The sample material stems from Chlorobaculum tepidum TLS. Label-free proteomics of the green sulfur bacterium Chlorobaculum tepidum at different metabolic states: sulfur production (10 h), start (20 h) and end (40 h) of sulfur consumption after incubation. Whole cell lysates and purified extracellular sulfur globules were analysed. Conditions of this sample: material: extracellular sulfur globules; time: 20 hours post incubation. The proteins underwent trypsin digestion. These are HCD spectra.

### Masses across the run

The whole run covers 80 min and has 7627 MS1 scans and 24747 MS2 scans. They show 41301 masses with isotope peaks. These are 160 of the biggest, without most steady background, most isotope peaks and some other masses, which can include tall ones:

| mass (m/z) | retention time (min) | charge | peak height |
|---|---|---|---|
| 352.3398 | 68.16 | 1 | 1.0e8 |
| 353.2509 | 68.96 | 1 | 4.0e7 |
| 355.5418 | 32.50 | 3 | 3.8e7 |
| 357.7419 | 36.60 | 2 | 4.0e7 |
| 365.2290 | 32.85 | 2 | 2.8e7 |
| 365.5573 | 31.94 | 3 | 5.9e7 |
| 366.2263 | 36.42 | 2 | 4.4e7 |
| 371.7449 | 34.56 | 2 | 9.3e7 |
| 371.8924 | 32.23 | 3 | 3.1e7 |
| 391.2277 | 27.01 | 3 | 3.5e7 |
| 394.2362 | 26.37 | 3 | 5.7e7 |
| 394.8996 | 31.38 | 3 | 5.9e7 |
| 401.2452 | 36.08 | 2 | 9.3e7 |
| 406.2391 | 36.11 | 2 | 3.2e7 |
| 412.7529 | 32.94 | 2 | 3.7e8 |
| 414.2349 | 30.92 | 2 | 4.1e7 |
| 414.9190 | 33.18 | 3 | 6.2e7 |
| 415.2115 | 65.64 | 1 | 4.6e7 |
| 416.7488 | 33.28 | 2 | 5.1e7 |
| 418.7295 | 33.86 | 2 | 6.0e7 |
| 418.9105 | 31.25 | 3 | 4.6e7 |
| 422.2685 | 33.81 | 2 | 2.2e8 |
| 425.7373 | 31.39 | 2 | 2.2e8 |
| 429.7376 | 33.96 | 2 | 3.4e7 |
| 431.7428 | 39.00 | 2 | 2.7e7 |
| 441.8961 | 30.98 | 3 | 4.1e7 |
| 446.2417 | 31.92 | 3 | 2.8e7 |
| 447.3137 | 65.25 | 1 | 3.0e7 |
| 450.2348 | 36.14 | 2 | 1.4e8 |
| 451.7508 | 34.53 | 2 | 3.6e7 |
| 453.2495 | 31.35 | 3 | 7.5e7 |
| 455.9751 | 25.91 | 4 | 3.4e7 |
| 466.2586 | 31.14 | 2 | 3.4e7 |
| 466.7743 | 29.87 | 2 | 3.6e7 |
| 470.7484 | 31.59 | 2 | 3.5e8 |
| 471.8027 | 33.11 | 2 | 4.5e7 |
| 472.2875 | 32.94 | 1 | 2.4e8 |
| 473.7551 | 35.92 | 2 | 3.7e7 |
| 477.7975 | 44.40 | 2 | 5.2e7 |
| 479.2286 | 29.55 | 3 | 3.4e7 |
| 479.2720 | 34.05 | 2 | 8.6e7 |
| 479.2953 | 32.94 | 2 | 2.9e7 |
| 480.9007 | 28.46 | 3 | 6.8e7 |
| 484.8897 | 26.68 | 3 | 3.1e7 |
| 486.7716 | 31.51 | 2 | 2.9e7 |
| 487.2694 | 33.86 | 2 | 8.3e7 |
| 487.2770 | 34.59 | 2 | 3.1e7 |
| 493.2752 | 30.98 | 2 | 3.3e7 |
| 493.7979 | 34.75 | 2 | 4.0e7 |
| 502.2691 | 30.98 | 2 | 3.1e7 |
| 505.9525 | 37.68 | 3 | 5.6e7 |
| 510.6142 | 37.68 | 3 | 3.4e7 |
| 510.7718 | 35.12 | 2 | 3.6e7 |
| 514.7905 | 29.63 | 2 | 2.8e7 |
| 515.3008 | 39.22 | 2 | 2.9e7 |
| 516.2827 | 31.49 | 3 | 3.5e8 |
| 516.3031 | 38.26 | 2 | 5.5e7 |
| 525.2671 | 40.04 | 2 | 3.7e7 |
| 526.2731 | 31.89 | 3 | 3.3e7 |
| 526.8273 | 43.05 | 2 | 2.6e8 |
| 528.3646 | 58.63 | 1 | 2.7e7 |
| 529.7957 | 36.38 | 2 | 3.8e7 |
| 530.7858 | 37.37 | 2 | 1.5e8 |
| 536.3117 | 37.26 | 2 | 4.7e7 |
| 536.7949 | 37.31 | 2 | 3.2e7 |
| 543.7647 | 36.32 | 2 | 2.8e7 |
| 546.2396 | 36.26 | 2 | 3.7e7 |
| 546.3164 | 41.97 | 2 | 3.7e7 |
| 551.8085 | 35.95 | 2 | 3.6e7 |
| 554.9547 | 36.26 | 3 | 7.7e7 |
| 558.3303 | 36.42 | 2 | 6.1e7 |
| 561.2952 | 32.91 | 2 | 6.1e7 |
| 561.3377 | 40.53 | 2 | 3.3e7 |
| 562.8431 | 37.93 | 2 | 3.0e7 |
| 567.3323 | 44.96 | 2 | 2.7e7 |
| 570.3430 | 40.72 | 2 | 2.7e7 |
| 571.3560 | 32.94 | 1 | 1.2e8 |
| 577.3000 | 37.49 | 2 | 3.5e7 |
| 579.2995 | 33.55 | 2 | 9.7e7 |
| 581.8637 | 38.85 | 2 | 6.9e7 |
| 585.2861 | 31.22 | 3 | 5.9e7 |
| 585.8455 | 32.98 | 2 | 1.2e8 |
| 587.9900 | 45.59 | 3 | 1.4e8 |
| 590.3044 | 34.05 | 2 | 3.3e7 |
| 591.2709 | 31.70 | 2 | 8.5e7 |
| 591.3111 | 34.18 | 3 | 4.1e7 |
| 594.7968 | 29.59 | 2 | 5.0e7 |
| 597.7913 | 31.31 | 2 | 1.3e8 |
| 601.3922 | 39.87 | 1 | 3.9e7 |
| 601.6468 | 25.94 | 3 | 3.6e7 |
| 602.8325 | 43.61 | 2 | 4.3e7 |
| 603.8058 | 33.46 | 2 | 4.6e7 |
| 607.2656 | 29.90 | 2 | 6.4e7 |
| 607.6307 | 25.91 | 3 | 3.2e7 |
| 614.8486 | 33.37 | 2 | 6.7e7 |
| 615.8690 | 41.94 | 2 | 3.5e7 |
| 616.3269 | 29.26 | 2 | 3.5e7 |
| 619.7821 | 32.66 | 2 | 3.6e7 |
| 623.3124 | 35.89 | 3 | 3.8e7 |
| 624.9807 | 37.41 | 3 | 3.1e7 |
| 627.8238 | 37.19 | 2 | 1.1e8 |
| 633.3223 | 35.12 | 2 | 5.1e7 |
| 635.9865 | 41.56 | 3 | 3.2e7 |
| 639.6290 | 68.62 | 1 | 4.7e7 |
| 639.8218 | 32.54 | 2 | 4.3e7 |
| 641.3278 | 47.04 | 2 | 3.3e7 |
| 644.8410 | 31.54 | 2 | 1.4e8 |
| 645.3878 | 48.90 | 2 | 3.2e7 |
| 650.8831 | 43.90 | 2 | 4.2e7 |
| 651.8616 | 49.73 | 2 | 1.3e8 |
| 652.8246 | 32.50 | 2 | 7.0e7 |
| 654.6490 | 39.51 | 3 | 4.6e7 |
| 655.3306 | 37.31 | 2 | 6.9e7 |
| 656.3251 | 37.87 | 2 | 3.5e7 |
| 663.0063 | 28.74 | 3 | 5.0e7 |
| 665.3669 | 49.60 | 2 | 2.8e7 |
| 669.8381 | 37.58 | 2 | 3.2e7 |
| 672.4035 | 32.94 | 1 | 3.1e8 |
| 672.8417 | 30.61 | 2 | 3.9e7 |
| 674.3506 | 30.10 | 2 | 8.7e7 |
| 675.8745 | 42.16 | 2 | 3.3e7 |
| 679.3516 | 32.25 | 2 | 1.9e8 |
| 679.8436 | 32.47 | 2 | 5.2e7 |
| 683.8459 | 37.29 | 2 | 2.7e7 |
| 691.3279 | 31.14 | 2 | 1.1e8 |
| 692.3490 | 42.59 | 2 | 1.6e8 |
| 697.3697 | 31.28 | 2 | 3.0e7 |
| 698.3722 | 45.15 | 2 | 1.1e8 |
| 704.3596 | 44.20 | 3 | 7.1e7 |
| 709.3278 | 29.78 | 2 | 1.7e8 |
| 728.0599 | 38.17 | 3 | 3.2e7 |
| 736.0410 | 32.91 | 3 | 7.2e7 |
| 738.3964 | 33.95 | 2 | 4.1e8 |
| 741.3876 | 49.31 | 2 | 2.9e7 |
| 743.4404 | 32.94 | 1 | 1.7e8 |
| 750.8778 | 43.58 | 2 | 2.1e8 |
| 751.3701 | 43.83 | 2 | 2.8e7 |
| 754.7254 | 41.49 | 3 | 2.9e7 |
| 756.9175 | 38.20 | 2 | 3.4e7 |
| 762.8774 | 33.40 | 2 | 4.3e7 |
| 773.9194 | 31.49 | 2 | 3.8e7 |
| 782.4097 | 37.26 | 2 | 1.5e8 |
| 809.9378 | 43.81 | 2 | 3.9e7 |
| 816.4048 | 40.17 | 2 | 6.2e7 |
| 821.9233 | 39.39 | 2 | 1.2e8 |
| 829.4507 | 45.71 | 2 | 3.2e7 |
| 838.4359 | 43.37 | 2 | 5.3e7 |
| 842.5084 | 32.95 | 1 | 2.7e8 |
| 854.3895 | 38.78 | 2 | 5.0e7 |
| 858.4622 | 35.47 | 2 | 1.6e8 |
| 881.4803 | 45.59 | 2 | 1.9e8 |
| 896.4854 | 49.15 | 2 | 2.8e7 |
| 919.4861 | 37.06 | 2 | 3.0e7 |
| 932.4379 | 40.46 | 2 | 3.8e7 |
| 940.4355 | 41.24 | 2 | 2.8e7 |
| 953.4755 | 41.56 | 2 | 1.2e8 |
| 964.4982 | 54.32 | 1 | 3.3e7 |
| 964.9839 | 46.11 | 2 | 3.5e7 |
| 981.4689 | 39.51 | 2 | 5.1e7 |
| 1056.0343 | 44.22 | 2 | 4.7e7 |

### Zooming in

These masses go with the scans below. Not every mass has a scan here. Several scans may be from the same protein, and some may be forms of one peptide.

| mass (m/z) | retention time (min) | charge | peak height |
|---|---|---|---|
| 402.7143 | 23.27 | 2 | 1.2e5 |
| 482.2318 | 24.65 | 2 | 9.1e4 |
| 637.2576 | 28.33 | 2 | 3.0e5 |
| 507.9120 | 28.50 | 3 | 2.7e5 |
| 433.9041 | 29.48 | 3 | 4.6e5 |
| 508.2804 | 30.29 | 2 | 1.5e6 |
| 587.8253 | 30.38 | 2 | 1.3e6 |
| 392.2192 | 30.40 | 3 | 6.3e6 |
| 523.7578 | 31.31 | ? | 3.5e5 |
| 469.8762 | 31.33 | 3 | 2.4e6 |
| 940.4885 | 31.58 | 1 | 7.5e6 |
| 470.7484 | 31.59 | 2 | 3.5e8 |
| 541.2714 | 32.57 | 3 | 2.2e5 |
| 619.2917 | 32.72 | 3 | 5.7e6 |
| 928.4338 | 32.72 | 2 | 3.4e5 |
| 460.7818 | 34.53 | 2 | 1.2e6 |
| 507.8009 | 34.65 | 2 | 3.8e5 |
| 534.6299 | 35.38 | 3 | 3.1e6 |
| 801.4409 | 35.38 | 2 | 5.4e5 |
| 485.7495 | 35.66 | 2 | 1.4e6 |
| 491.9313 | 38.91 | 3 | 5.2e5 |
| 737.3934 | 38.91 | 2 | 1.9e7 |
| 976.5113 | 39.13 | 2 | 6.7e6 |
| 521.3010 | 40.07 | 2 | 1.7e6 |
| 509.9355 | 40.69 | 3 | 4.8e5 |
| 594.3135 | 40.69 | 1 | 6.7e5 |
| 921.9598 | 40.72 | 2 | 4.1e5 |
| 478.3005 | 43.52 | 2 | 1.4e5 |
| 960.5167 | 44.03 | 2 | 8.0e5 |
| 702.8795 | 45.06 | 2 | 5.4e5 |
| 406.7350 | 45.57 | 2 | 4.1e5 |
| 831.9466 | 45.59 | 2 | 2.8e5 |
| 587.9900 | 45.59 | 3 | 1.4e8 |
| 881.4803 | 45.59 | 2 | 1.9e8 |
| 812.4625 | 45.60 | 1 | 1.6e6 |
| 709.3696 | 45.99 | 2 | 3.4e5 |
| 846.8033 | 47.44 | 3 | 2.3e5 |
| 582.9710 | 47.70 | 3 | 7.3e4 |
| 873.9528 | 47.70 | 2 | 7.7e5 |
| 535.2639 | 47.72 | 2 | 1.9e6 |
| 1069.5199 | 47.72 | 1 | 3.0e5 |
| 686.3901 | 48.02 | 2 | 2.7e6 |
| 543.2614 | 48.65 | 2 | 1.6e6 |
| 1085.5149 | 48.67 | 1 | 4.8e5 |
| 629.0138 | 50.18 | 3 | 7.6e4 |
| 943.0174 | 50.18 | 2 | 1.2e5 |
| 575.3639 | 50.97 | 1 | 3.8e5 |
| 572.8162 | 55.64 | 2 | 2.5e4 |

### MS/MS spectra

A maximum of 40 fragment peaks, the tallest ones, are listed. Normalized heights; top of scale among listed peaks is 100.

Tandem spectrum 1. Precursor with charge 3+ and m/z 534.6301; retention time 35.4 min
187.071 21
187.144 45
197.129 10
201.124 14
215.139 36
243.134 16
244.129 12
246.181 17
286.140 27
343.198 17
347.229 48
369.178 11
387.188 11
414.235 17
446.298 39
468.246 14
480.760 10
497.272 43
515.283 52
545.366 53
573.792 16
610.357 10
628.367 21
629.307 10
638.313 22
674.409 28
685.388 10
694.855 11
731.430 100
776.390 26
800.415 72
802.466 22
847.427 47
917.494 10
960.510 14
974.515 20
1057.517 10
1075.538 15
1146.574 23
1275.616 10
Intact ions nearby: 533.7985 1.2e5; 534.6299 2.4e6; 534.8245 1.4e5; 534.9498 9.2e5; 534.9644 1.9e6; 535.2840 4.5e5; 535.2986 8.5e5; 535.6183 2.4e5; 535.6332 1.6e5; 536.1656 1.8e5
Fragment annotation: y2 +VK (246.181); y3 +T (347.229); y4 +V (446.298); y5 +V (545.366); y6 +E (674.409); y7 +G (731.430); y8 +A (802.466); y9 +D (917.494); y10 +G (974.515); b2 +KD (244.129); b3 +V (343.198); b4 +A (414.235); b5 +T (515.283); b6 +L (628.367); b7 +G (685.388); b8 +D (800.415); b11 +AGE (1057.517); y4-17^2 (215.139); b5-18 (497.272); b6-18 (610.357); int(DA) (187.071); int(VT) (201.124); int(DVA) (286.140); int(DVAT) (387.188)
Assignment: KDVATLGDAGEVVTVK (secure)
Source protein: Large ribosomal subunit protein bL9 (rplI, Q8KAM4)

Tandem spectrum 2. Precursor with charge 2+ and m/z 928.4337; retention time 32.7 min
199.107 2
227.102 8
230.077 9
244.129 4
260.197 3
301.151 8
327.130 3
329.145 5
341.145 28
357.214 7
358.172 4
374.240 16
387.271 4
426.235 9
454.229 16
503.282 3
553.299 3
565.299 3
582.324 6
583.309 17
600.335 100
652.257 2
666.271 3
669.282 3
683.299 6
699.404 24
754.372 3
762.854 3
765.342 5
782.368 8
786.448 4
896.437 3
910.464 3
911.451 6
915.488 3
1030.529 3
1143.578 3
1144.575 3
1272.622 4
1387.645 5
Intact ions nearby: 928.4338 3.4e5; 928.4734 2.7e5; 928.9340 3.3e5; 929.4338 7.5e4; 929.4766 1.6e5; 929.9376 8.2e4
Fragment annotation: y3 +LVR (387.271); y8 (786.448); y9 +E (915.488); y11 +NN (1143.578); y12 +E (1272.622); y13 +D (1387.645); y14^2 +H (762.854); b13-17^2 (669.282); prec-64^2 (896.437); y11+i (1144.575)
Assignment: LM[+15.9949]AHDENNEAGVGDLVR (probable)
Source protein: Small ribosomal subunit protein uS17 (rpsQ, Q8KAI1)

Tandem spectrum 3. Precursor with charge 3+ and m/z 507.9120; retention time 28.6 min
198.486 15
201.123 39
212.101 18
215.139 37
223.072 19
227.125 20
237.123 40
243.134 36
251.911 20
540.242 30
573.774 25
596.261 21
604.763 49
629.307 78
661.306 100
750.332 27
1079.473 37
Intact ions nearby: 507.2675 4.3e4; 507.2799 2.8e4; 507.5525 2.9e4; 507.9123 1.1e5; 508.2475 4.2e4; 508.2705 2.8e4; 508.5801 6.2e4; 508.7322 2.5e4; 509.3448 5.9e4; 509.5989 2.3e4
Fragment annotation: y9 (1079.473); y9^2 (540.242); y10^2 +E (604.763); y11^2 +L (661.306); b2 +SI (201.123); y11-64^2 (629.307); int(LE-28) (215.139); int(LE) (243.134)
Assignment: SILENDEERAM[+15.9949]AK (probable)
Source protein: Ribosome-binding ATPase YchF (ychF, Q8KFN7)

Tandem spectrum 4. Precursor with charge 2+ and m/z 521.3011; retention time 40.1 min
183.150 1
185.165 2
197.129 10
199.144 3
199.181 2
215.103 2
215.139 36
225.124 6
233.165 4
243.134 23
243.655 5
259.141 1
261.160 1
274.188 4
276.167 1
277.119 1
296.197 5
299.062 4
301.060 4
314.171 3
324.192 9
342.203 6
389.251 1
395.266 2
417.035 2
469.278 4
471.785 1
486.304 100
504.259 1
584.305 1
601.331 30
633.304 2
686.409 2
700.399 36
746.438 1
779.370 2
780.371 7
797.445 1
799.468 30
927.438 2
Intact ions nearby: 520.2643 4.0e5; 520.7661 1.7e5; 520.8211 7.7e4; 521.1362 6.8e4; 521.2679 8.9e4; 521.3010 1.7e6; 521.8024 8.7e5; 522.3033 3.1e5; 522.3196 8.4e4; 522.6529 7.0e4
Fragment annotation: y2 +TR (276.167); y3 +L (389.251); y4 +P (486.304); y4^2 (243.655); y5 +D (601.331); y6 +V (700.399); y7 +V (799.468); b2 +EL (243.134); b3 +V (342.203); y2-17 (259.141); y4-17 (469.278); y5-17 (584.305); b2-18 (225.124); b3-18 (324.192); a2 (215.139); int(VV) (199.144); int(VD) (215.103); int(VVD) (314.171)
Assignment: ELVVDPLTR (secure)
Source protein: DUF4292 domain-containing protein (CT1212, Q8KD43)

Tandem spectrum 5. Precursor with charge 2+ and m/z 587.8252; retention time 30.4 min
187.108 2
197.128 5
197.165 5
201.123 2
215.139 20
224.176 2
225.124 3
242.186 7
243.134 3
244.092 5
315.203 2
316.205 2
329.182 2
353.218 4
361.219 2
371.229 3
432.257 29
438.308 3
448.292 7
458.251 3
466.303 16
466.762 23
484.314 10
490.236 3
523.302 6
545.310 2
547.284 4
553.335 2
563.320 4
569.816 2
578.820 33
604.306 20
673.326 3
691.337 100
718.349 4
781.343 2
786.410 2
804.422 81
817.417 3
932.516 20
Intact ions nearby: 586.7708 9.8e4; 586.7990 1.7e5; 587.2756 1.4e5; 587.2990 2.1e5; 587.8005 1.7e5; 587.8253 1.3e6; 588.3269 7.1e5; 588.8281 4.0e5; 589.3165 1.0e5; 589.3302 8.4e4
Fragment annotation: y3 +SVR (361.219); y4 +A (432.257); y5 +D (547.284); y6 +G (604.306); y7 +S (691.337); y8 +L (804.422); y9 +K (932.516); y9^2 (466.762); y10^2 +L (523.302); b2 +EL (243.134); b3 +K (371.229); b4 +L (484.314); y7-18 (673.326); y8-18 (786.410); y9-17^2 (458.251); b2-18 (225.124); b3-18 (353.218); b4-18 (466.303); b5-18 (553.335); a2 (215.139); prec-18^2 (578.820); int(SV) (187.108); int(LS) (201.123); int(LK) (242.186); int(GDA) (244.092)
Assignment: ELKLSGDASVR (secure)
Source protein: Uncharacterized protein (CT1804, Q8KBI3)

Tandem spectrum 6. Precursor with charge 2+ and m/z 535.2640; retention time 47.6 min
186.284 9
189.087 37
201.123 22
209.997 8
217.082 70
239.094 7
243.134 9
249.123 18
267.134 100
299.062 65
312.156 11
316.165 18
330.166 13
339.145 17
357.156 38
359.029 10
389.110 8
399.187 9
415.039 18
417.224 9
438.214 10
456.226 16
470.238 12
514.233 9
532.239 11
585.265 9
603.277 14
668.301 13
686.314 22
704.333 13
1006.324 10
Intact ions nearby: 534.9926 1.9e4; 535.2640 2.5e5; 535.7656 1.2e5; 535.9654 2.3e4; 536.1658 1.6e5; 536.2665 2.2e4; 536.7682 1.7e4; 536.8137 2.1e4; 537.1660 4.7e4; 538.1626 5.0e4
Fragment annotation: y2 +TF (267.134); b2 +SE (217.082); b3 +L (330.166); b4 +W[+15.9949] (532.239); b5 +A (603.277); y2-18 (249.123); b3-18 (312.156); b4-18 (514.233); b5-18 (585.265); b6-18 (686.314); a2 (189.087); int(TV) (201.123); int(EL) (243.134); int(LW[+15.9949]) (316.165)
Assignment: SELW[+15.9949]ATVTF (probable)
Source protein: Uncharacterized protein (CT1804, Q8KBI3)

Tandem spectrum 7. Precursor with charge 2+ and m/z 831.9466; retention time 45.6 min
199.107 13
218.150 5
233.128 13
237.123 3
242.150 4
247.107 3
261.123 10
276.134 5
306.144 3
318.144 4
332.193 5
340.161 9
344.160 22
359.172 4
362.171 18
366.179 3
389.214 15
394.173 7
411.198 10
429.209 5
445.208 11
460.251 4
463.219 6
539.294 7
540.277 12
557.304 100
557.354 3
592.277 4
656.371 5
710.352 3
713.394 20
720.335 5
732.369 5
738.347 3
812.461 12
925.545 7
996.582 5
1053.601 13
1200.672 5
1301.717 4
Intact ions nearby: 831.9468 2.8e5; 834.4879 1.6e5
Fragment annotation: y2 +AK (218.150); y3 +N (332.193); y4 +G (389.214); y5 +A (460.251); y6 +P (557.304); y7 +V (656.371); y8 +G (713.394); y9 +V (812.461); y10 +L (925.545); y11 +A (996.582); y12 +G (1053.601); y13 +F (1200.672); y14 +T (1301.717); b2 +TP (199.107); b3 +Y (362.171); b4 +T (463.219); b7 +FGA (738.347); y6-17 (540.277); b3-18 (344.160); b4-18 (445.208); b5-18 (592.277); b7-18 (720.335); a7 (710.352); int(PY-28) (233.128); int(GAL) (242.150); int(PY) (261.123); int(FGA) (276.134); int(TFG) (306.144); int(PAGN) (340.161); int(PAGNA) (411.198)
Assignment: TPYTFGALVGVPAGNAK (secure)
Source protein: Uncharacterized protein (CT1804, Q8KBI3)

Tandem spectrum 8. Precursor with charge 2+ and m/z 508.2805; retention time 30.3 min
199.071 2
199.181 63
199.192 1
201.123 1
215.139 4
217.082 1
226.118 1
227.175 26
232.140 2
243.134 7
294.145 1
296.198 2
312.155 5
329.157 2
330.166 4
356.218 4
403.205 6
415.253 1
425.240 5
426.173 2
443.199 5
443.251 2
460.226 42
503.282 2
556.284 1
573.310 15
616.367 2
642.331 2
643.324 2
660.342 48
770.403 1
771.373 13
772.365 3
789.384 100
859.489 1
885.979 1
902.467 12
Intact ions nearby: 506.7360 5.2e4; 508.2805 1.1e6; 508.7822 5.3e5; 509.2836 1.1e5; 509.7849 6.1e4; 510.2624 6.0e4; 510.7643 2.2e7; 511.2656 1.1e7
Fragment annotation: y2 +GR (232.140); y4 +GN (403.205); y5 +G (460.226); y6 +L (573.310); y7 +S (660.342); y8 +E (789.384); y9 +I (902.467); b2 +II (227.175); b3 +E (356.218); b4 +S (443.251); y3-17 (329.157); y5-17 (443.199); y6-17 (556.284); y7-18 (642.331); y8-18 (771.373); y8-17 (772.365); b4-18 (425.240); a2 (199.181); a4 (415.253); int(ES-18) (199.071); int(SL) (201.123); int(IE-28) (215.139); int(ES) (217.082); int(IE) (243.134); int(IES-18) (312.155); int(IES) (330.166)
Assignment: IIESLGGNGR (secure)
Source protein: Transcriptional regulator, AsnC family (CT1412, Q8KCK3)

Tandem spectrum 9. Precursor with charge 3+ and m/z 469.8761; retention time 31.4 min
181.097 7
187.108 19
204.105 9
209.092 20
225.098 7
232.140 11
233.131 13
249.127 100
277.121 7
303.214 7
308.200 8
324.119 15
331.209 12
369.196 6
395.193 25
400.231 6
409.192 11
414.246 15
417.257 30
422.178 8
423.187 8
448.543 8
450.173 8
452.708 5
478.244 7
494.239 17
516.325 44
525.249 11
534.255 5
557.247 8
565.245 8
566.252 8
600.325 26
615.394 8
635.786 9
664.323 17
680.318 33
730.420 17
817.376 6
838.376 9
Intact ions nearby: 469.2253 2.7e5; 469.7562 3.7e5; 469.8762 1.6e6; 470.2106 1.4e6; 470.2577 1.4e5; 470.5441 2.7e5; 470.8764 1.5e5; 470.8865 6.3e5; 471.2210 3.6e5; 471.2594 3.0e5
Fragment annotation: y2 +GR (232.140); y3 +V (331.209); y4 +M[+31.9898] (494.239); y5 +W (680.318); y6 +H (817.376); y6^2 (409.192); y7^2 +S (452.708); y9-18^2 (565.245); a2 (233.131); prec-64^3 (448.543)
Assignment: M[+15.9949]LENSHWM[+31.9898]VGR (probable)
Source protein: Uncharacterized protein (CT1804, Q8KBI3)

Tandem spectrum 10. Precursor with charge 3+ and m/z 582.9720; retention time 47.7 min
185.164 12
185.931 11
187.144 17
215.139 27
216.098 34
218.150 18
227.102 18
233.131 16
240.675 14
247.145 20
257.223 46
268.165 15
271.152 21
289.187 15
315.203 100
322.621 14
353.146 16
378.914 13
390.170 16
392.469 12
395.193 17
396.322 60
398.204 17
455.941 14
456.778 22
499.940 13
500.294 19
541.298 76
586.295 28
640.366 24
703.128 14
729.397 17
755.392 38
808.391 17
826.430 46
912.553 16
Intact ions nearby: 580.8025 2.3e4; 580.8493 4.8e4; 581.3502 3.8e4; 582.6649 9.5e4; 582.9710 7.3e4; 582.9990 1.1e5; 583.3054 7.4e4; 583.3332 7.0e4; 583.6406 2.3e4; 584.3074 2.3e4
Fragment annotation: y2 +AK (218.150); y3 +P (315.203); y5 +PE (541.298); y5^2 (271.152); y6 +V (640.366); y7 +D (755.392); y8 +A (826.430); b3 +M[+15.9949]IE (390.170); b7 (808.391); b5-18 (586.295); a2 (233.131); int(TL-28) (187.144); int(TL) (215.139); int(PE) (227.102); int(PEPA) (395.193)
Assignment: M[+15.9949]IETLFGIADVPEPAK (secure)
Source protein: DUF4292 domain-containing protein (CT1212, Q8KD43)

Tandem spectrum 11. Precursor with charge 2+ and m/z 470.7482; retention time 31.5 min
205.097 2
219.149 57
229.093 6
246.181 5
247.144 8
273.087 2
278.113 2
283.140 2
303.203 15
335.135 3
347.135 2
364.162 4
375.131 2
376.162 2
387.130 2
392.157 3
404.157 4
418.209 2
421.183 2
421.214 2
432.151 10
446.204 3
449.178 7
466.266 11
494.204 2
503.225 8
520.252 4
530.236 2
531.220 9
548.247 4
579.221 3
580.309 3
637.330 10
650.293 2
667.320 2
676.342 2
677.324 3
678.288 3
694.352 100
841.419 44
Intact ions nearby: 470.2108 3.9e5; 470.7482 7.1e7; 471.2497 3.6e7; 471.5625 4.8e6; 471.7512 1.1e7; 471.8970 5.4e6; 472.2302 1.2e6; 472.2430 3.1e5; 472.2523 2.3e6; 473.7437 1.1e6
Fragment annotation: y2 +VK (246.181); y3 +G (303.203); y4 +Y (466.266); y5 +N (580.309); y6 +G (637.330); y7 +G (694.352); y8 +F (841.419); y8^2 (421.214); b2 +VF (247.144); y7-17 (677.324); b7-17 (678.288); a2 (219.149); int(FG) (205.097); int(GGN) (229.093); int(NY) (278.113); int(GNY) (335.135); int(FGGN) (376.162); int(GGNY) (392.157)
Assignment: VFGGNYGVK (secure)
Source protein: Uncharacterized protein (CT1804, Q8KBI3)

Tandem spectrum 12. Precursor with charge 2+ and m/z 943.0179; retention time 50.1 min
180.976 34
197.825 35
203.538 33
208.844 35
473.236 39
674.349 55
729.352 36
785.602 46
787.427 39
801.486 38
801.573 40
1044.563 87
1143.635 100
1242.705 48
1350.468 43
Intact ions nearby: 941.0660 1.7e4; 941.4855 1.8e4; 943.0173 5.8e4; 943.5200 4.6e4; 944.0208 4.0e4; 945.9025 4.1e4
Fragment annotation: y6 (674.349); y7 +I (787.427); y10 +GLS (1044.563); y11 +V (1143.635); y12 +V (1242.705); y4-17 (473.236)
Assignment: LSELAEVVGLSIPSVSER (probable)
Source protein: Transcriptional regulator, AsnC family (CT1412, Q8KCK3)

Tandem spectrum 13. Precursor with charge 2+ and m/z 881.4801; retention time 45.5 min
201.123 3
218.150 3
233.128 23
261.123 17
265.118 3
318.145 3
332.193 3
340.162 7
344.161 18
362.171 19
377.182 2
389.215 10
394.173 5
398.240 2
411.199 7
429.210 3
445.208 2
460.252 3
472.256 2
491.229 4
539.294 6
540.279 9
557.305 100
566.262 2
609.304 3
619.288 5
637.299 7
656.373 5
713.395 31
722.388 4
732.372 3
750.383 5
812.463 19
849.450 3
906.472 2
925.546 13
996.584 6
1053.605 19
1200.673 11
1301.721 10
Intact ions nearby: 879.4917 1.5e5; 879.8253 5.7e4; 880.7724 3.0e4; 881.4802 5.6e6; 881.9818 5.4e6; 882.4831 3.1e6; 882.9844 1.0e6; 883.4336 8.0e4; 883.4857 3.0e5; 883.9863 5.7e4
Relative to scan 7, this peptide measures about 99.07 Da heavier. The peaks in common include scan 7's y7, y8, y9, y10, y11, y12, y13 and y14.
Fragment annotation: y2 +AK (218.150); y3 +N (332.193); y4 +G (389.215); y5 +A (460.252); y6 +P (557.305); y7 +V (656.373); y8 +G (713.395); y9 +V (812.463); y10 +L (925.546); y11 +A (996.584); y12 +G (1053.605); y13 +F (1200.673); y14 +T (1301.721); b2 +VT (201.123); y6-17 (540.279); int(PY-28) (233.128); int(PY) (261.123); int(YT) (265.118); int(PAGN) (340.162); int(TPY-18) (344.161); int(TPY) (362.171); int(TFGA) (377.182); int(PAGNA) (411.199); int(PYTFG) (566.262); int(PYTFGA) (637.299)
Assignment: VTPYTFGALVGVPAGNAK (secure)
Source protein: Uncharacterized protein (CT1804, Q8KBI3)

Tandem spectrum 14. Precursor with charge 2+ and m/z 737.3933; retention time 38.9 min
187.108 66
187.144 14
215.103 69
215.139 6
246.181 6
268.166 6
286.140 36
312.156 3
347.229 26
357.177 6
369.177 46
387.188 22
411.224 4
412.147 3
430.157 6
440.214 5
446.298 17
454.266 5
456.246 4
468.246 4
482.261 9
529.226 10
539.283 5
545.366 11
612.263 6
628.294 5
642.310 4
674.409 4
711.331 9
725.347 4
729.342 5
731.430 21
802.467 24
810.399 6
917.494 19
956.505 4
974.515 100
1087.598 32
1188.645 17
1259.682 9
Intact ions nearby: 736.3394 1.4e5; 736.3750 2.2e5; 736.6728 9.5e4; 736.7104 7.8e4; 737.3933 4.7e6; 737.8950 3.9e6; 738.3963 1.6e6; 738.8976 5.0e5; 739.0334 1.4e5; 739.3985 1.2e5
Compared with scan 1, the neutral mass is about 128.10 Da lighter. Shared peaks include that scan's y3, y4, y5, y6, y7, y8, y9 and y10. Shifted by that mass: that scan's b3 to 215.103 (b2 here), b4 to 286.140 (b3 here), b5 to 387.188 (b4 here).
Fragment annotation: y2 +VK (246.181); y3 +T (347.229); y4 +V (446.298); y5 +V (545.366); y6 +E (674.409); y7 +G (731.430); y8 +A (802.467); y9 +D (917.494); y10 +G (974.515); y11 +L (1087.598); y12 +T (1188.645); y13 +A (1259.682); b2 +DV (215.103); b3 +A (286.140); b4 +T (387.188); y10-18 (956.505); b4-18 (369.177); b5-18 (482.261); b6-18 (539.283); b8-18 (725.347); a2 (187.108); int(TL-28) (187.144); int(TL) (215.139); int(LGDA) (357.177)
Assignment: DVATLGDAGEVVTVK (secure)
Source protein: Large ribosomal subunit protein bL9 (rplI, Q8KAM4)

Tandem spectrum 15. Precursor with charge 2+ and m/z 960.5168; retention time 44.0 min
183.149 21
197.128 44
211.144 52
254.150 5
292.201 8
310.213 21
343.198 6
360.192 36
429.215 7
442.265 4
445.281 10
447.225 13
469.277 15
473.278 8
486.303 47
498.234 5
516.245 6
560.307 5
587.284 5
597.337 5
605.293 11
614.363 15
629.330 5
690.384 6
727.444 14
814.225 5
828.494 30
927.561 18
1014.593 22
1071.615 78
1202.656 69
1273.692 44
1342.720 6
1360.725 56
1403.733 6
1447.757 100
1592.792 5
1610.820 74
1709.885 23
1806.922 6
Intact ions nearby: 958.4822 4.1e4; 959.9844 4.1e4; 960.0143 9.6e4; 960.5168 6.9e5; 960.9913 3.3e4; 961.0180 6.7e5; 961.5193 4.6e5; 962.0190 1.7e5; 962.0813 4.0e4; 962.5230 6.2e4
Fragment annotation: y4 (486.303); y5 +Q (614.363); y6 +L (727.444); y7 +T (828.494); y8 +V (927.561); y9 +S (1014.593); y10 +G (1071.615); y11 +M (1202.656); y12 +A (1273.692); y13 +S (1360.725); y14 +S (1447.757); y15 +Y (1610.820); y16 +V (1709.885); b2 +IP (211.144); b3 +V (310.213); b4 +Y (473.278); b5 +S (560.307); y4-17 (469.277); y5-17 (597.337); y13-18 (1342.720); b3-18 (292.201); b6-18 (629.330); a2 (183.149); a4 (445.281); int(PV) (197.128); int(TLQ) (343.198); int(PVY) (360.192); int(VTLQ) (442.265); int(PVYS) (447.225); int(PVYSSA) (605.293)
Assignment: IPVYSSAMGSVTLQPTLR (secure)
Source protein: Uncharacterized protein (CT1804, Q8KBI3)

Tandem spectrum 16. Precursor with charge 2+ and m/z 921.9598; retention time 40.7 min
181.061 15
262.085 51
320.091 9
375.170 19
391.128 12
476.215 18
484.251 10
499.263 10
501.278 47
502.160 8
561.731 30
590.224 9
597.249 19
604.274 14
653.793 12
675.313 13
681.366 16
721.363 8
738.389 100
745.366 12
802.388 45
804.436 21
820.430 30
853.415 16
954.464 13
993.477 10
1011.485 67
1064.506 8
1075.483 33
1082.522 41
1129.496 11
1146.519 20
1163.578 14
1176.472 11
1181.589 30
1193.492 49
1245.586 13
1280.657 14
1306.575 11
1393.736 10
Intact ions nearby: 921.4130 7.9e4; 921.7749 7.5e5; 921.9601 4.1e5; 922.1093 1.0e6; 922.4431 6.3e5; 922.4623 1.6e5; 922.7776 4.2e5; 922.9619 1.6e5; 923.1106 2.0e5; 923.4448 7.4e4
Fragment annotation: y7 (820.430)
Assignment: NGYANNYLIP[+15.9949]QGYAIR (outside chance)
Source protein: Large ribosomal subunit protein bL9 (rplI, Q8KAM4), if the peptide is right

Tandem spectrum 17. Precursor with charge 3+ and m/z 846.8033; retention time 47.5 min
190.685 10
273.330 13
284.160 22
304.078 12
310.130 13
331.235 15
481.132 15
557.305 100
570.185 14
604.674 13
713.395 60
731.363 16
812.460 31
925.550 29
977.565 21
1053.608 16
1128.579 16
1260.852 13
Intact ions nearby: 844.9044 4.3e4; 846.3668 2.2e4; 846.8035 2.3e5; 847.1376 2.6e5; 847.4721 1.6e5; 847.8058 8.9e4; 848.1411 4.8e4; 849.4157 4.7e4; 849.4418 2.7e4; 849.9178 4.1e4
Against scan 13, the neutral mass is about 776.44 Da heavier. Recurring here: that scan's y6, y8, y9, y10 and y12. Shifted by that mass: that scan's b2 to 977.565 (b9 here).
Fragment annotation: y6 (557.305); y8 +GV (713.395); y9 +V (812.460); y10 +L (925.550); y12 +GA (1053.608); b9 (977.565); b3-18 (284.160)
Assignment: VTTLAYKVTPYTFGALVGVPAGNAK (probable)
Source protein: Uncharacterized protein (CT1804, Q8KBI3)

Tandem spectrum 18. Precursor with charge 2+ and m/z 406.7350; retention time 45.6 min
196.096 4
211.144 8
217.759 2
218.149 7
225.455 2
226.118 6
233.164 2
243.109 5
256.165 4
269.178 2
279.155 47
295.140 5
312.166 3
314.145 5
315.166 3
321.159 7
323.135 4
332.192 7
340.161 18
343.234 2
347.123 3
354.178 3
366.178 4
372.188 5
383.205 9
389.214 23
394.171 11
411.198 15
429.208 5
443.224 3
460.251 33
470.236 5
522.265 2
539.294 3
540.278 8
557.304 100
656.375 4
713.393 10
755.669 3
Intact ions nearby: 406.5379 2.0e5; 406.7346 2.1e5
Compared with scan 7, this peptide measures about 850.42 Da lighter. The peaks in common include that scan's y2, y3, y4, y5, y6, y7 and y8.
Fragment annotation: y2 +AK (218.149); y3 +N (332.192); y4 +G (389.214); y5 +A (460.251); y6 +P (557.304); y6^2 (279.155); y7 +V (656.375); y8 +G (713.393); b3 +VGV (256.165); y3-17 (315.166); y4-17 (372.188); y5-17 (443.224); y6-17 (540.278); int(PAG) (226.118); int(AGN) (243.109); int(AGNA) (314.145); int(PAGN) (340.161); int(PAGNA) (411.198)
Assignment: VGVPAGNAK (secure)
Source protein: Uncharacterized protein (CT1804, Q8KBI3)

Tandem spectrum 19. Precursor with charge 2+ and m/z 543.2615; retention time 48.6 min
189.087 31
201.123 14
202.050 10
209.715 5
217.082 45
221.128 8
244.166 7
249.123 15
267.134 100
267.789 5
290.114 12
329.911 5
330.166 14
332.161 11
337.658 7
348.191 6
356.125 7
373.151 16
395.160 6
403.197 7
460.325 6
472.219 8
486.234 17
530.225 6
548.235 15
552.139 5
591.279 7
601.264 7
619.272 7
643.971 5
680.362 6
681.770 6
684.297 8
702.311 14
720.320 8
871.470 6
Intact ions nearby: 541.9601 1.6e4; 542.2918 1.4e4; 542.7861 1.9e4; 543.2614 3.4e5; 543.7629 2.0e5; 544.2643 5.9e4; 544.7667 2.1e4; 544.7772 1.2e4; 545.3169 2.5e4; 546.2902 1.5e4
Relative to scan 6, the neutral mass is about 15.99 Da heavier. Recurring here: that scan's b2, b3 and y2. Moved by the same mass: that scan's b4 to 548.235, b5 to 619.272.
Fragment annotation: y2 +TF (267.134); b2 +SE (217.082); b3 +L (330.166); b4 +W[+31.9898] (548.235); b5 +A (619.272); b6 +T (720.320); y2-18 (249.123); y3-18 (348.191); b4-18 (530.225); b5-18 (601.264); b6-18 (702.311); a2 (189.087); a5 (591.279); int(TV) (201.123); int(W[+31.9898]A) (290.114); int(LW[+31.9898]) (332.161); int(LW[+31.9898]A) (403.197)
Assignment: SELW[+31.9898]ATVTF (probable)
Source protein: Uncharacterized protein (CT1804, Q8KBI3)

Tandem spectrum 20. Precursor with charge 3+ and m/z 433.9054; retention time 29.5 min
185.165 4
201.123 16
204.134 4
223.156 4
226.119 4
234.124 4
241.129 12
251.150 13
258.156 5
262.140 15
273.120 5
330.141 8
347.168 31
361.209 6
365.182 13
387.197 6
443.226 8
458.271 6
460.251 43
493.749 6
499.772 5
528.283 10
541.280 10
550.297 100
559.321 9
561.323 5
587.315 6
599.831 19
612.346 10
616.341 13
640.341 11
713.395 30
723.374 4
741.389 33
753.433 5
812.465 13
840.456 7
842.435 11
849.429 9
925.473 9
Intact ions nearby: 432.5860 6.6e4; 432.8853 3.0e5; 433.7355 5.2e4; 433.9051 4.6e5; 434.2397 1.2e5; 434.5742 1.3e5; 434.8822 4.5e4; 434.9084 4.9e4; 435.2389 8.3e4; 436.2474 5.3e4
Fragment annotation: y3 +GDR (347.168); y4 +L (460.251); y5 +V (559.321); y6 +G (616.341); y7 +P (713.395); y8 +E (842.435); y9^2 +R (499.772); y10^2 +T (550.297); y11^2 +V (599.831); b2 +TV (201.123); b4 +TR (458.271); b5 +E (587.315); b7 +PG (741.389); b8 +V (840.456); y2-17 (273.120); y3-17 (330.141); y4-17 (443.226); b7-18 (723.374); a8 (812.465); int(TR) (258.156); int(TRE) (387.197)
Assignment: TVTREPGVLGDR (secure)
Source protein: DUF4292 domain-containing protein (CT1212, Q8KD43)

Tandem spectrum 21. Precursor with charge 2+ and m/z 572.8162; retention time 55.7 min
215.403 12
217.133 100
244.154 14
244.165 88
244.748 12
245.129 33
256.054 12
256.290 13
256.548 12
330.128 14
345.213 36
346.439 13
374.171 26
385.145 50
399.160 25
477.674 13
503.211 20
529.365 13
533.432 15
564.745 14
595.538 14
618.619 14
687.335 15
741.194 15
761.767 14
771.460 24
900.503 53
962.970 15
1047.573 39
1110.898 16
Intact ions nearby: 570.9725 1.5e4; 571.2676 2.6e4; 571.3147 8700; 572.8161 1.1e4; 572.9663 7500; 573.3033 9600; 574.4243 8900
Fragment annotation: y2 +PK (244.165); y3 +T (345.213); y7 (771.460); y8 +E (900.503); y9 +F (1047.573); b2 +PF (245.129); b3 +E (374.171); b4 +E (503.211); b6 +AL (687.335); a2 (217.133); int(EEA) (330.128)
Assignment: PFEEALLTPK (secure)
Source protein: Large ribosomal subunit protein uL15 (rplO, Q8KAJ0)

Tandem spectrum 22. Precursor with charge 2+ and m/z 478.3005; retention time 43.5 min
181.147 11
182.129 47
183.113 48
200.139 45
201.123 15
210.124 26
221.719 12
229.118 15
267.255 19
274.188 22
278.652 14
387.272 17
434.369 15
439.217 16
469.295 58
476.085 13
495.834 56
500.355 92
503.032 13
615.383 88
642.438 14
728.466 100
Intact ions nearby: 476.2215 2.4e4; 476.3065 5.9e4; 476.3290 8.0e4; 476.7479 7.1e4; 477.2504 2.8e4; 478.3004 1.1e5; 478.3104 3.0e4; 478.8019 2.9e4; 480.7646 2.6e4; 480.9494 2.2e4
Fragment annotation: y2 +VR (274.188); y3 +L (387.272); y4 +L (500.355); y5 +D (615.383); y6 +I (728.466); b2-18 (210.124); b4-17 (439.217); a2 (200.139); prec-18^2 (469.295); int(ID-28) (201.123); int(ID) (229.118)
Assignment: QVIDLLVR (secure)
Source protein: Aminoglycoside phosphotransferase domain-containing protein (CT2055, Q8KAU7)

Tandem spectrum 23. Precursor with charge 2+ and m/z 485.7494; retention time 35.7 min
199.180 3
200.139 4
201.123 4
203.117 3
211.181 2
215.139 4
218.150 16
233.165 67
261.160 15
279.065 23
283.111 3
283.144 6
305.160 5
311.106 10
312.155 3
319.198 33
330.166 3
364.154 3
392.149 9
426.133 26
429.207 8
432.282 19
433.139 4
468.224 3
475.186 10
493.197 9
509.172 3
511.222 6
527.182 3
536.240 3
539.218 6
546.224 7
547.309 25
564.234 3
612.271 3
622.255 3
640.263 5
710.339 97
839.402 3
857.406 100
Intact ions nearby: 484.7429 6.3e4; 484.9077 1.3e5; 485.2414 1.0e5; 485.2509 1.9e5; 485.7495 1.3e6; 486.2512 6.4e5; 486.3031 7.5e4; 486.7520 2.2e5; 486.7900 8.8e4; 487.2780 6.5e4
Fragment annotation: y2 +AK (218.150); y3 +T (319.198); y4 +I (432.282); y5 +D (547.309); y6 +M[+31.9898] (710.339); y7 +F (857.406); y7^2 (429.207); b2 +LF (261.160); b4 +M[+31.9898]D (539.218); y2-18 (200.139); y2-17 (201.123); y7-18 (839.402); a2 (233.165); a4 (511.222); int(IT) (215.139); int(M[+31.9898]D) (279.065); int(FM[+31.9898]-28) (283.111); int(FM[+31.9898]) (311.106); int(DIT-18) (312.155); int(DIT) (330.166); int(M[+31.9898]DI) (392.149); int(FM[+31.9898]D) (426.133); int(M[+31.9898]DIT) (493.197)
Assignment: LFM[+31.9898]DITAK (probable)
Source protein: Large ribosomal subunit protein bL9 (rplI, Q8KAM4)

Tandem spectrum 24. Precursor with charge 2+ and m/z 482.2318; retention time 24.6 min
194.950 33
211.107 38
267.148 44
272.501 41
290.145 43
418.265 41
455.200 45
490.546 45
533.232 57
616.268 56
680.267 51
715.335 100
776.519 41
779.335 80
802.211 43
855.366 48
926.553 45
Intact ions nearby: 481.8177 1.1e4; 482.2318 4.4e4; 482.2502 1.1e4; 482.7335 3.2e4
Fragment annotation: y2 +DR (290.145); y4 +NE (533.232); y5 +M[+15.9949] (680.267); y6 +V (779.335); y5-64 (616.268); y6-64 (715.335)
Assignment: ALVM[+15.9949]NEDR (secure)
Source protein: Uncharacterized protein (CT1804, Q8KBI3)

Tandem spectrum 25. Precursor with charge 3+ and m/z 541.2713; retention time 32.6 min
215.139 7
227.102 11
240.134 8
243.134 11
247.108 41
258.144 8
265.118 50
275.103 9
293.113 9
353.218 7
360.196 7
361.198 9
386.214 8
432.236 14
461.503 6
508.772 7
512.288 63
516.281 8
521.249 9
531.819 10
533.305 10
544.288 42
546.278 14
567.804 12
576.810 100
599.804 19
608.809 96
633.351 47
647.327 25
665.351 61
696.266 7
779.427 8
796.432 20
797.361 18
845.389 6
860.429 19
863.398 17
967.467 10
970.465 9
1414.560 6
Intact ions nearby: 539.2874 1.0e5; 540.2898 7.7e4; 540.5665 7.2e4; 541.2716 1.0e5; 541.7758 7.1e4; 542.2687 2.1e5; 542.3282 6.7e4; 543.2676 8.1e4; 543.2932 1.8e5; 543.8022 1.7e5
Fragment annotation: y5 (521.249); y8 +PEL (860.429); y9^2 +R (508.772); y10^2 +A (544.288); y11^2 +E (608.809); y12^2 +I (665.351); b2 +EY (293.113); y4-64 (386.214); y8-64 (796.432); y10-64^2 (512.288); y11-64^2 (576.810); y11-18^2 (599.804); y12-64^2 (633.351); b2-18 (275.103); b8-18 (970.465); a2 (265.118)
Assignment: EYIEARPELAM[+15.9949]AGR (probable)
Source protein: Aminoglycoside phosphotransferase domain-containing protein (CT2055, Q8KAU7)

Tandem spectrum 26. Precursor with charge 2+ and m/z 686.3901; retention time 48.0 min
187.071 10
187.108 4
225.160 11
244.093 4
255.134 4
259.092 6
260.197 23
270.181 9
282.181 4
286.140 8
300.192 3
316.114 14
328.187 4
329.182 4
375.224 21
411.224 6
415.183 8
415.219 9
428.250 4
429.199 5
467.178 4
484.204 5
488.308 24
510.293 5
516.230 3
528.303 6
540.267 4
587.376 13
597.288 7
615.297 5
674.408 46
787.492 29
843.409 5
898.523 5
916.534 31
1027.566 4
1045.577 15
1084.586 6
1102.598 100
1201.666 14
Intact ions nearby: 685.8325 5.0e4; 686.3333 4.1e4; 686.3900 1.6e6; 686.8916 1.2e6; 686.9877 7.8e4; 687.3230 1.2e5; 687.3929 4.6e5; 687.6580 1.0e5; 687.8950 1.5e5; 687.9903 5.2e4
Fragment annotation: y2 +LK (260.197); y3 +D (375.224); y4 +L (488.308); y5 +V (587.376); y6 +S (674.408); y7 +I (787.492); y8 +E (916.534); y9 +E (1045.577); y10 +G (1102.598); y11 +V (1201.666); b3 +GLV (270.181); y8-18 (898.523); y9-18 (1027.566); y10-18 (1084.586); int(GE) (187.071); int(SV) (187.108); int(EE) (259.092); int(ISV-18) (282.181); int(VGE) (286.140); int(ISV) (300.192); int(GEE) (316.114); int(VLD) (328.187); int(VGEE) (415.183); int(SVLD) (415.219); int(GEEI) (429.199)
Assignment: GLVGEEISVLDLK (secure)
Source protein: Large ribosomal subunit protein uL15 (rplO, Q8KAJ0)

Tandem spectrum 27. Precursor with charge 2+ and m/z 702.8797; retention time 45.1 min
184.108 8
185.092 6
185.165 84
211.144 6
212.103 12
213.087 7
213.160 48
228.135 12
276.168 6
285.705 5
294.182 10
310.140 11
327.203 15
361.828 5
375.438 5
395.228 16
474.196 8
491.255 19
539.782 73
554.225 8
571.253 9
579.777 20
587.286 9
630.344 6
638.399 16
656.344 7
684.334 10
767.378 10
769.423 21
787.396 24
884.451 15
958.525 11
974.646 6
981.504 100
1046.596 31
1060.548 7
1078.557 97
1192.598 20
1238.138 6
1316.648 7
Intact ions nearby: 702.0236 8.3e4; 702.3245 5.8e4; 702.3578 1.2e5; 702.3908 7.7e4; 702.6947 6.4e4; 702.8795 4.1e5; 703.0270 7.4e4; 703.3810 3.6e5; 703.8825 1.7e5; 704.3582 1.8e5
Fragment annotation: y2 +FK (294.182); y3 +T (395.228); y6 +FNI (769.423); y7 +D (884.451); y8 +P (981.504); y8^2 (491.255); y9 +P (1078.557); y9^2 (539.782); y10 +N (1192.598); b2 +VI (213.160); b3 +N (327.203); y2-18 (276.168); y9-18 (1060.548); a2 (185.165); int(NP-28) (184.108); int(PD-28) (185.092); int(NP) (212.103); int(PD) (213.087); int(IN) (228.135); int(PPD) (310.140); int(PDFN) (474.196); int(PPDFN) (571.253); int(PDFNI) (587.286); int(PPDFNI) (684.334)
Assignment: VINPPDFNITFK (secure)
Source protein: DUF4292 domain-containing protein (CT1212, Q8KD43)

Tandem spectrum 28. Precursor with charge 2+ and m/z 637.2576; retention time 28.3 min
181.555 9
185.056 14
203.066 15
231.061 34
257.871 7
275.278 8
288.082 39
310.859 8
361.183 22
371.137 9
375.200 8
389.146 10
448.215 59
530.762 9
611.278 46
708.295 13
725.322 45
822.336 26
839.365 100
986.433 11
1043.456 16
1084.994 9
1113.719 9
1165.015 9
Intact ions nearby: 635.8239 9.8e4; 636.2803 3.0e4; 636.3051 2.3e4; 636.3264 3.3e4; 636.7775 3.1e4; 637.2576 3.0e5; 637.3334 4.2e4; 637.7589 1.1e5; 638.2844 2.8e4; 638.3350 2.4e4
Fragment annotation: y3 +GER (361.183); y4 +S (448.215); y5 +Y (611.278); y6 +N (725.322); y7 +N (839.365); y8 +F (986.433); y9 +G (1043.456); b2 +DD (231.061); b3 +G (288.082); y6-17 (708.295); y7-17 (822.336); a2 (203.066)
Assignment: DDGFNNYSGER (secure)
Source protein: Uncharacterized protein (CT1804, Q8KBI3)

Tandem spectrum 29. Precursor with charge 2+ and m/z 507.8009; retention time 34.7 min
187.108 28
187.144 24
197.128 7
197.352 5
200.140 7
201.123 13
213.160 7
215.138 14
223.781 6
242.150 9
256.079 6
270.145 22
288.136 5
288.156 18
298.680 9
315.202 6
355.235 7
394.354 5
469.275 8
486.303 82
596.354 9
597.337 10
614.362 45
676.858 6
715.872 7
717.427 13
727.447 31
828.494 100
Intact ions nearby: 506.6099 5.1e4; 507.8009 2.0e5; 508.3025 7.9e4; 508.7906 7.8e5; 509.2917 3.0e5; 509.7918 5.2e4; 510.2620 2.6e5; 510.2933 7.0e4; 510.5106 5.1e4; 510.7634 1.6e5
Against scan 15, this peptide measures about 905.43 Da lighter. Shared peaks include scan 15's y4, y5, y6 and y7.
Fragment annotation: y4 (486.303); y5 +Q (614.362); y6 +L (727.447); y7 +T (828.494); b2 +SV (187.108); b3 +T (288.156); y4-17 (469.275); y5-18 (596.354); y5-17 (597.337); y5-18^2 (298.680); b3-18 (270.145); int(TL-28) (187.144); int(TL-18) (197.128); int(VT) (201.123); int(TL) (215.138); int(LQ) (242.150)
Assignment: SVTLQPTLR (secure)
Source protein: Uncharacterized protein (CT1804, Q8KBI3)

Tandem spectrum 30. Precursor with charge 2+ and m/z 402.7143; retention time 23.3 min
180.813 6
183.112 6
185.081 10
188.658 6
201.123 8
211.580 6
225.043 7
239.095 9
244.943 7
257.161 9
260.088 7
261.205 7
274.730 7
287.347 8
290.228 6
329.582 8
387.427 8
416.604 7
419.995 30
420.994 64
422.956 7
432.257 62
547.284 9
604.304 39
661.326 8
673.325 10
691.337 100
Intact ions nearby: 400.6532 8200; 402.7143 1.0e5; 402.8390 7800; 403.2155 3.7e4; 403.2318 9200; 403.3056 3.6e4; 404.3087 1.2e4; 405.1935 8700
Against scan 5, this peptide measures about 370.22 Da lighter. The peaks in common include that scan's y4, y5, y6 and y7.
Fragment annotation: y4 (432.257); y5 +D (547.284); y6 +G (604.304); y7 +S (691.337); b2 +LS (201.123); y2-17 (257.161); y7-18 (673.325); b2-18 (183.112); int(SGD) (260.088)
Assignment: LSGDASVR (secure)
Source protein: Uncharacterized protein (CT1804, Q8KBI3)

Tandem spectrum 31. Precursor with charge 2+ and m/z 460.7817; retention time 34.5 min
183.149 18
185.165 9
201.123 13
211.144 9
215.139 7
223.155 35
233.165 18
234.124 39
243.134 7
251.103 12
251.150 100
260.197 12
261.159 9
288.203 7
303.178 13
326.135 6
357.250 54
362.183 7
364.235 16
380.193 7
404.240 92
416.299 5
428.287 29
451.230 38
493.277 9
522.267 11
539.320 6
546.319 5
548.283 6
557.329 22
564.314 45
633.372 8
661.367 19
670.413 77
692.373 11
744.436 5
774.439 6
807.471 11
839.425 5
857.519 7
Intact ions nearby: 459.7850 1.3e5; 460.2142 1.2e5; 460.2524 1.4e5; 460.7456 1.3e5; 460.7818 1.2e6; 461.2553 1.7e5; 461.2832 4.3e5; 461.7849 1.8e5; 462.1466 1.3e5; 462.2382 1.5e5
Fragment annotation: y2 +IK (260.197); y3 +P (357.250); y4 +A (428.287); y5 +E (557.329); y6 +L (670.413); y7 +H (807.471); y7^2 (404.240); b2 +IH (251.150); b3 +L (364.235); b4 +E (493.277); b5 +A (564.314); b6 +P (661.367); y5-18 (539.320); a2 (223.155); a6 (633.372); int(PI-28) (183.149); int(PI) (211.144); int(LE-28) (215.139); int(LE) (243.134); int(HLE-18) (362.183); int(HLE) (380.193); int(HLEA) (451.230)
Assignment: IHLEAPIK (secure)
Source protein: Large ribosomal subunit protein bL9 (rplI, Q8KAM4)

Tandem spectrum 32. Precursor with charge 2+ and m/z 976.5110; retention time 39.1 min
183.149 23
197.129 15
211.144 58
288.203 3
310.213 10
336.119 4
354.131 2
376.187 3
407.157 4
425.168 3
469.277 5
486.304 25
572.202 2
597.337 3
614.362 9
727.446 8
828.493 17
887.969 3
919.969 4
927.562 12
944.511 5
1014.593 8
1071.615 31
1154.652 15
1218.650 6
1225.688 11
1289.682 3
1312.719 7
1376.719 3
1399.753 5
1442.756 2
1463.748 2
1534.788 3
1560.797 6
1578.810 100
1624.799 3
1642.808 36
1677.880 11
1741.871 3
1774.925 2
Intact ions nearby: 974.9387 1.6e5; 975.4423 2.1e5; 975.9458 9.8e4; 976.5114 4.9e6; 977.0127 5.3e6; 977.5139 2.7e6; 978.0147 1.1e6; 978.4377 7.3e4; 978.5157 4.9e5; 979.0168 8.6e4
Fragment annotation: none made
Assignment: none found

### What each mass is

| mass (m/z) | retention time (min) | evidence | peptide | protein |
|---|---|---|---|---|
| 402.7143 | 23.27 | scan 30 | LSGDASVR | Uncharacterized protein (Q8KBI3) |
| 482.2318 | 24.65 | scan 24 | ALVM[+15.9949]NEDR | Uncharacterized protein (Q8KBI3) |
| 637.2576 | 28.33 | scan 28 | DDGFNNYSGER | Uncharacterized protein (Q8KBI3) |
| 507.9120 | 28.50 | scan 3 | SILENDEERAM[+15.9949]AK | ychF |
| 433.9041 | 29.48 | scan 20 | TVTREPGVLGDR | DUF4292 domain-containing protein (Q8KD43) |
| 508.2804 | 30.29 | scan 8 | IIESLGGNGR | Transcriptional regulator, AsnC family (Q8KCK3) |
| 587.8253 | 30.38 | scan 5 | ELKLSGDASVR | Uncharacterized protein (Q8KBI3) |
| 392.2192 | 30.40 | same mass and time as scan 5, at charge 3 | ELKLSGDASVR | Uncharacterized protein (Q8KBI3) |
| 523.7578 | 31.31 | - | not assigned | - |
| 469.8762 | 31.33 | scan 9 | M[+15.9949]LENSHWM[+31.9898]VGR | Uncharacterized protein (Q8KBI3) |
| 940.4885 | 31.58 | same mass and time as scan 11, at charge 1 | VFGGNYGVK | Uncharacterized protein (Q8KBI3) |
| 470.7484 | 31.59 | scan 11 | VFGGNYGVK | Uncharacterized protein (Q8KBI3) |
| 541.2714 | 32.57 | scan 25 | EYIEARPELAM[+15.9949]AGR | Aminoglycoside phosphotransferase domain-containing protein (Q8KAU7) |
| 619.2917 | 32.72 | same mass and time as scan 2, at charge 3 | LM[+15.9949]AHDENNEAGVGDLVR | rpsQ |
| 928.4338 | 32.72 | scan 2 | LM[+15.9949]AHDENNEAGVGDLVR | rpsQ |
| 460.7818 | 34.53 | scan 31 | IHLEAPIK | rplI |
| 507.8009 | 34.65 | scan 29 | SVTLQPTLR | Uncharacterized protein (Q8KBI3) |
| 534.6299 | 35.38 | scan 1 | KDVATLGDAGEVVTVK | rplI |
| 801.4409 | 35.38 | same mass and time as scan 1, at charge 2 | KDVATLGDAGEVVTVK | rplI |
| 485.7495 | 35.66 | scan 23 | LFM[+31.9898]DITAK | rplI |
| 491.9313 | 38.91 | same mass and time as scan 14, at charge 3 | DVATLGDAGEVVTVK | rplI |
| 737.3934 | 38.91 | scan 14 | DVATLGDAGEVVTVK | rplI |
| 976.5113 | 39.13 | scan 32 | not assigned | - |
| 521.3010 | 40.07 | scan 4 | ELVVDPLTR | DUF4292 domain-containing protein (Q8KD43) |
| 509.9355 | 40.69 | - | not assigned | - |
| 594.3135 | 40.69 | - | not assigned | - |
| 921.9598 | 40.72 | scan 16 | NGYANNYLIP[+15.9949]QGYAIR (only a guess) | rplI, if the peptide is right |
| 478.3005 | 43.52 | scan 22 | QVIDLLVR | Aminoglycoside phosphotransferase domain-containing protein (Q8KAU7) |
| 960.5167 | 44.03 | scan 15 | IPVYSSAMGSVTLQPTLR | Uncharacterized protein (Q8KBI3) |
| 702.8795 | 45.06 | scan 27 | VINPPDFNITFK | DUF4292 domain-containing protein (Q8KD43) |
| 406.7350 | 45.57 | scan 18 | VGVPAGNAK | Uncharacterized protein (Q8KBI3) |
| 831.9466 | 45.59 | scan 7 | TPYTFGALVGVPAGNAK | Uncharacterized protein (Q8KBI3) |
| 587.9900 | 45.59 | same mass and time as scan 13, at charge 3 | VTPYTFGALVGVPAGNAK | Uncharacterized protein (Q8KBI3) |
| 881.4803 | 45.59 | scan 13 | VTPYTFGALVGVPAGNAK | Uncharacterized protein (Q8KBI3) |
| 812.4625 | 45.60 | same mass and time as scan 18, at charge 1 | VGVPAGNAK | Uncharacterized protein (Q8KBI3) |
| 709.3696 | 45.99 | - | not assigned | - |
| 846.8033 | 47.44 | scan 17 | VTTLAYKVTPYTFGALVGVPAGNAK | Uncharacterized protein (Q8KBI3) |
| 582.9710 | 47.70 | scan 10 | M[+15.9949]IETLFGIADVPEPAK | DUF4292 domain-containing protein (Q8KD43) |
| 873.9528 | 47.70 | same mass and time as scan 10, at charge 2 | M[+15.9949]IETLFGIADVPEPAK | DUF4292 domain-containing protein (Q8KD43) |
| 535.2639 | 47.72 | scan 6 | SELW[+15.9949]ATVTF | Uncharacterized protein (Q8KBI3) |
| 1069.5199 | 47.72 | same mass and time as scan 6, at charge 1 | SELW[+15.9949]ATVTF | Uncharacterized protein (Q8KBI3) |
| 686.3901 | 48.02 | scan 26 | GLVGEEISVLDLK | rplO |
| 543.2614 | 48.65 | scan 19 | SELW[+31.9898]ATVTF | Uncharacterized protein (Q8KBI3) |
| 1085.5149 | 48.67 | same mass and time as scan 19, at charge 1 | SELW[+31.9898]ATVTF | Uncharacterized protein (Q8KBI3) |
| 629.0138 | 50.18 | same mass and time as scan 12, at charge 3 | LSELAEVVGLSIPSVSER | Transcriptional regulator, AsnC family (Q8KCK3) |
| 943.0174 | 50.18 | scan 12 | LSELAEVVGLSIPSVSER | Transcriptional regulator, AsnC family (Q8KCK3) |
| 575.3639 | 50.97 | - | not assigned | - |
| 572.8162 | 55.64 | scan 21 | PFEEALLTPK | rplO |

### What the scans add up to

- Scans 1, 14, 23 and 31: 4 peptides of Large ribosomal subunit protein bL9 (rplI, Q8KAM4). These scans cover residues 7-22, 114-121 and 132-139 of its 152 residues. Scan 16 may belong here too.
- Scans 4, 10, 20 and 27: 4 peptides of DUF4292 domain-containing protein (CT1212, Q8KD43). These scans cover residues 41-52, 161-176, 200-208 and 272-283 of its 302 residues.
- Scans 5, 6, 7, 9, 11, 13, 15, 17, 18, 19, 24, 28, 29 and 30: 13 peptides of Uncharacterized protein (CT1804, Q8KBI3). These scans cover residues 37-47, 92-99, 128-138, 171-179, 249-273, 341-358, 365-375 and 378-386 of its 386 residues.
- Scans 8 and 12: 2 peptides of Transcriptional regulator, AsnC family (CT1412, Q8KCK3). These scans cover residues 12-21 and 24-41 of its 174 residues.
- Scans 21 and 26: 2 peptides of Large ribosomal subunit protein uL15 (rplO, Q8KAJ0). These scans cover residues 88-100 and 162-171 of its 186 residues.
- Scans 22 and 25: 2 peptides of Aminoglycoside phosphotransferase domain-containing protein (CT2055, Q8KAU7). These scans cover residues 116-123 and 314-327 of its 338 residues.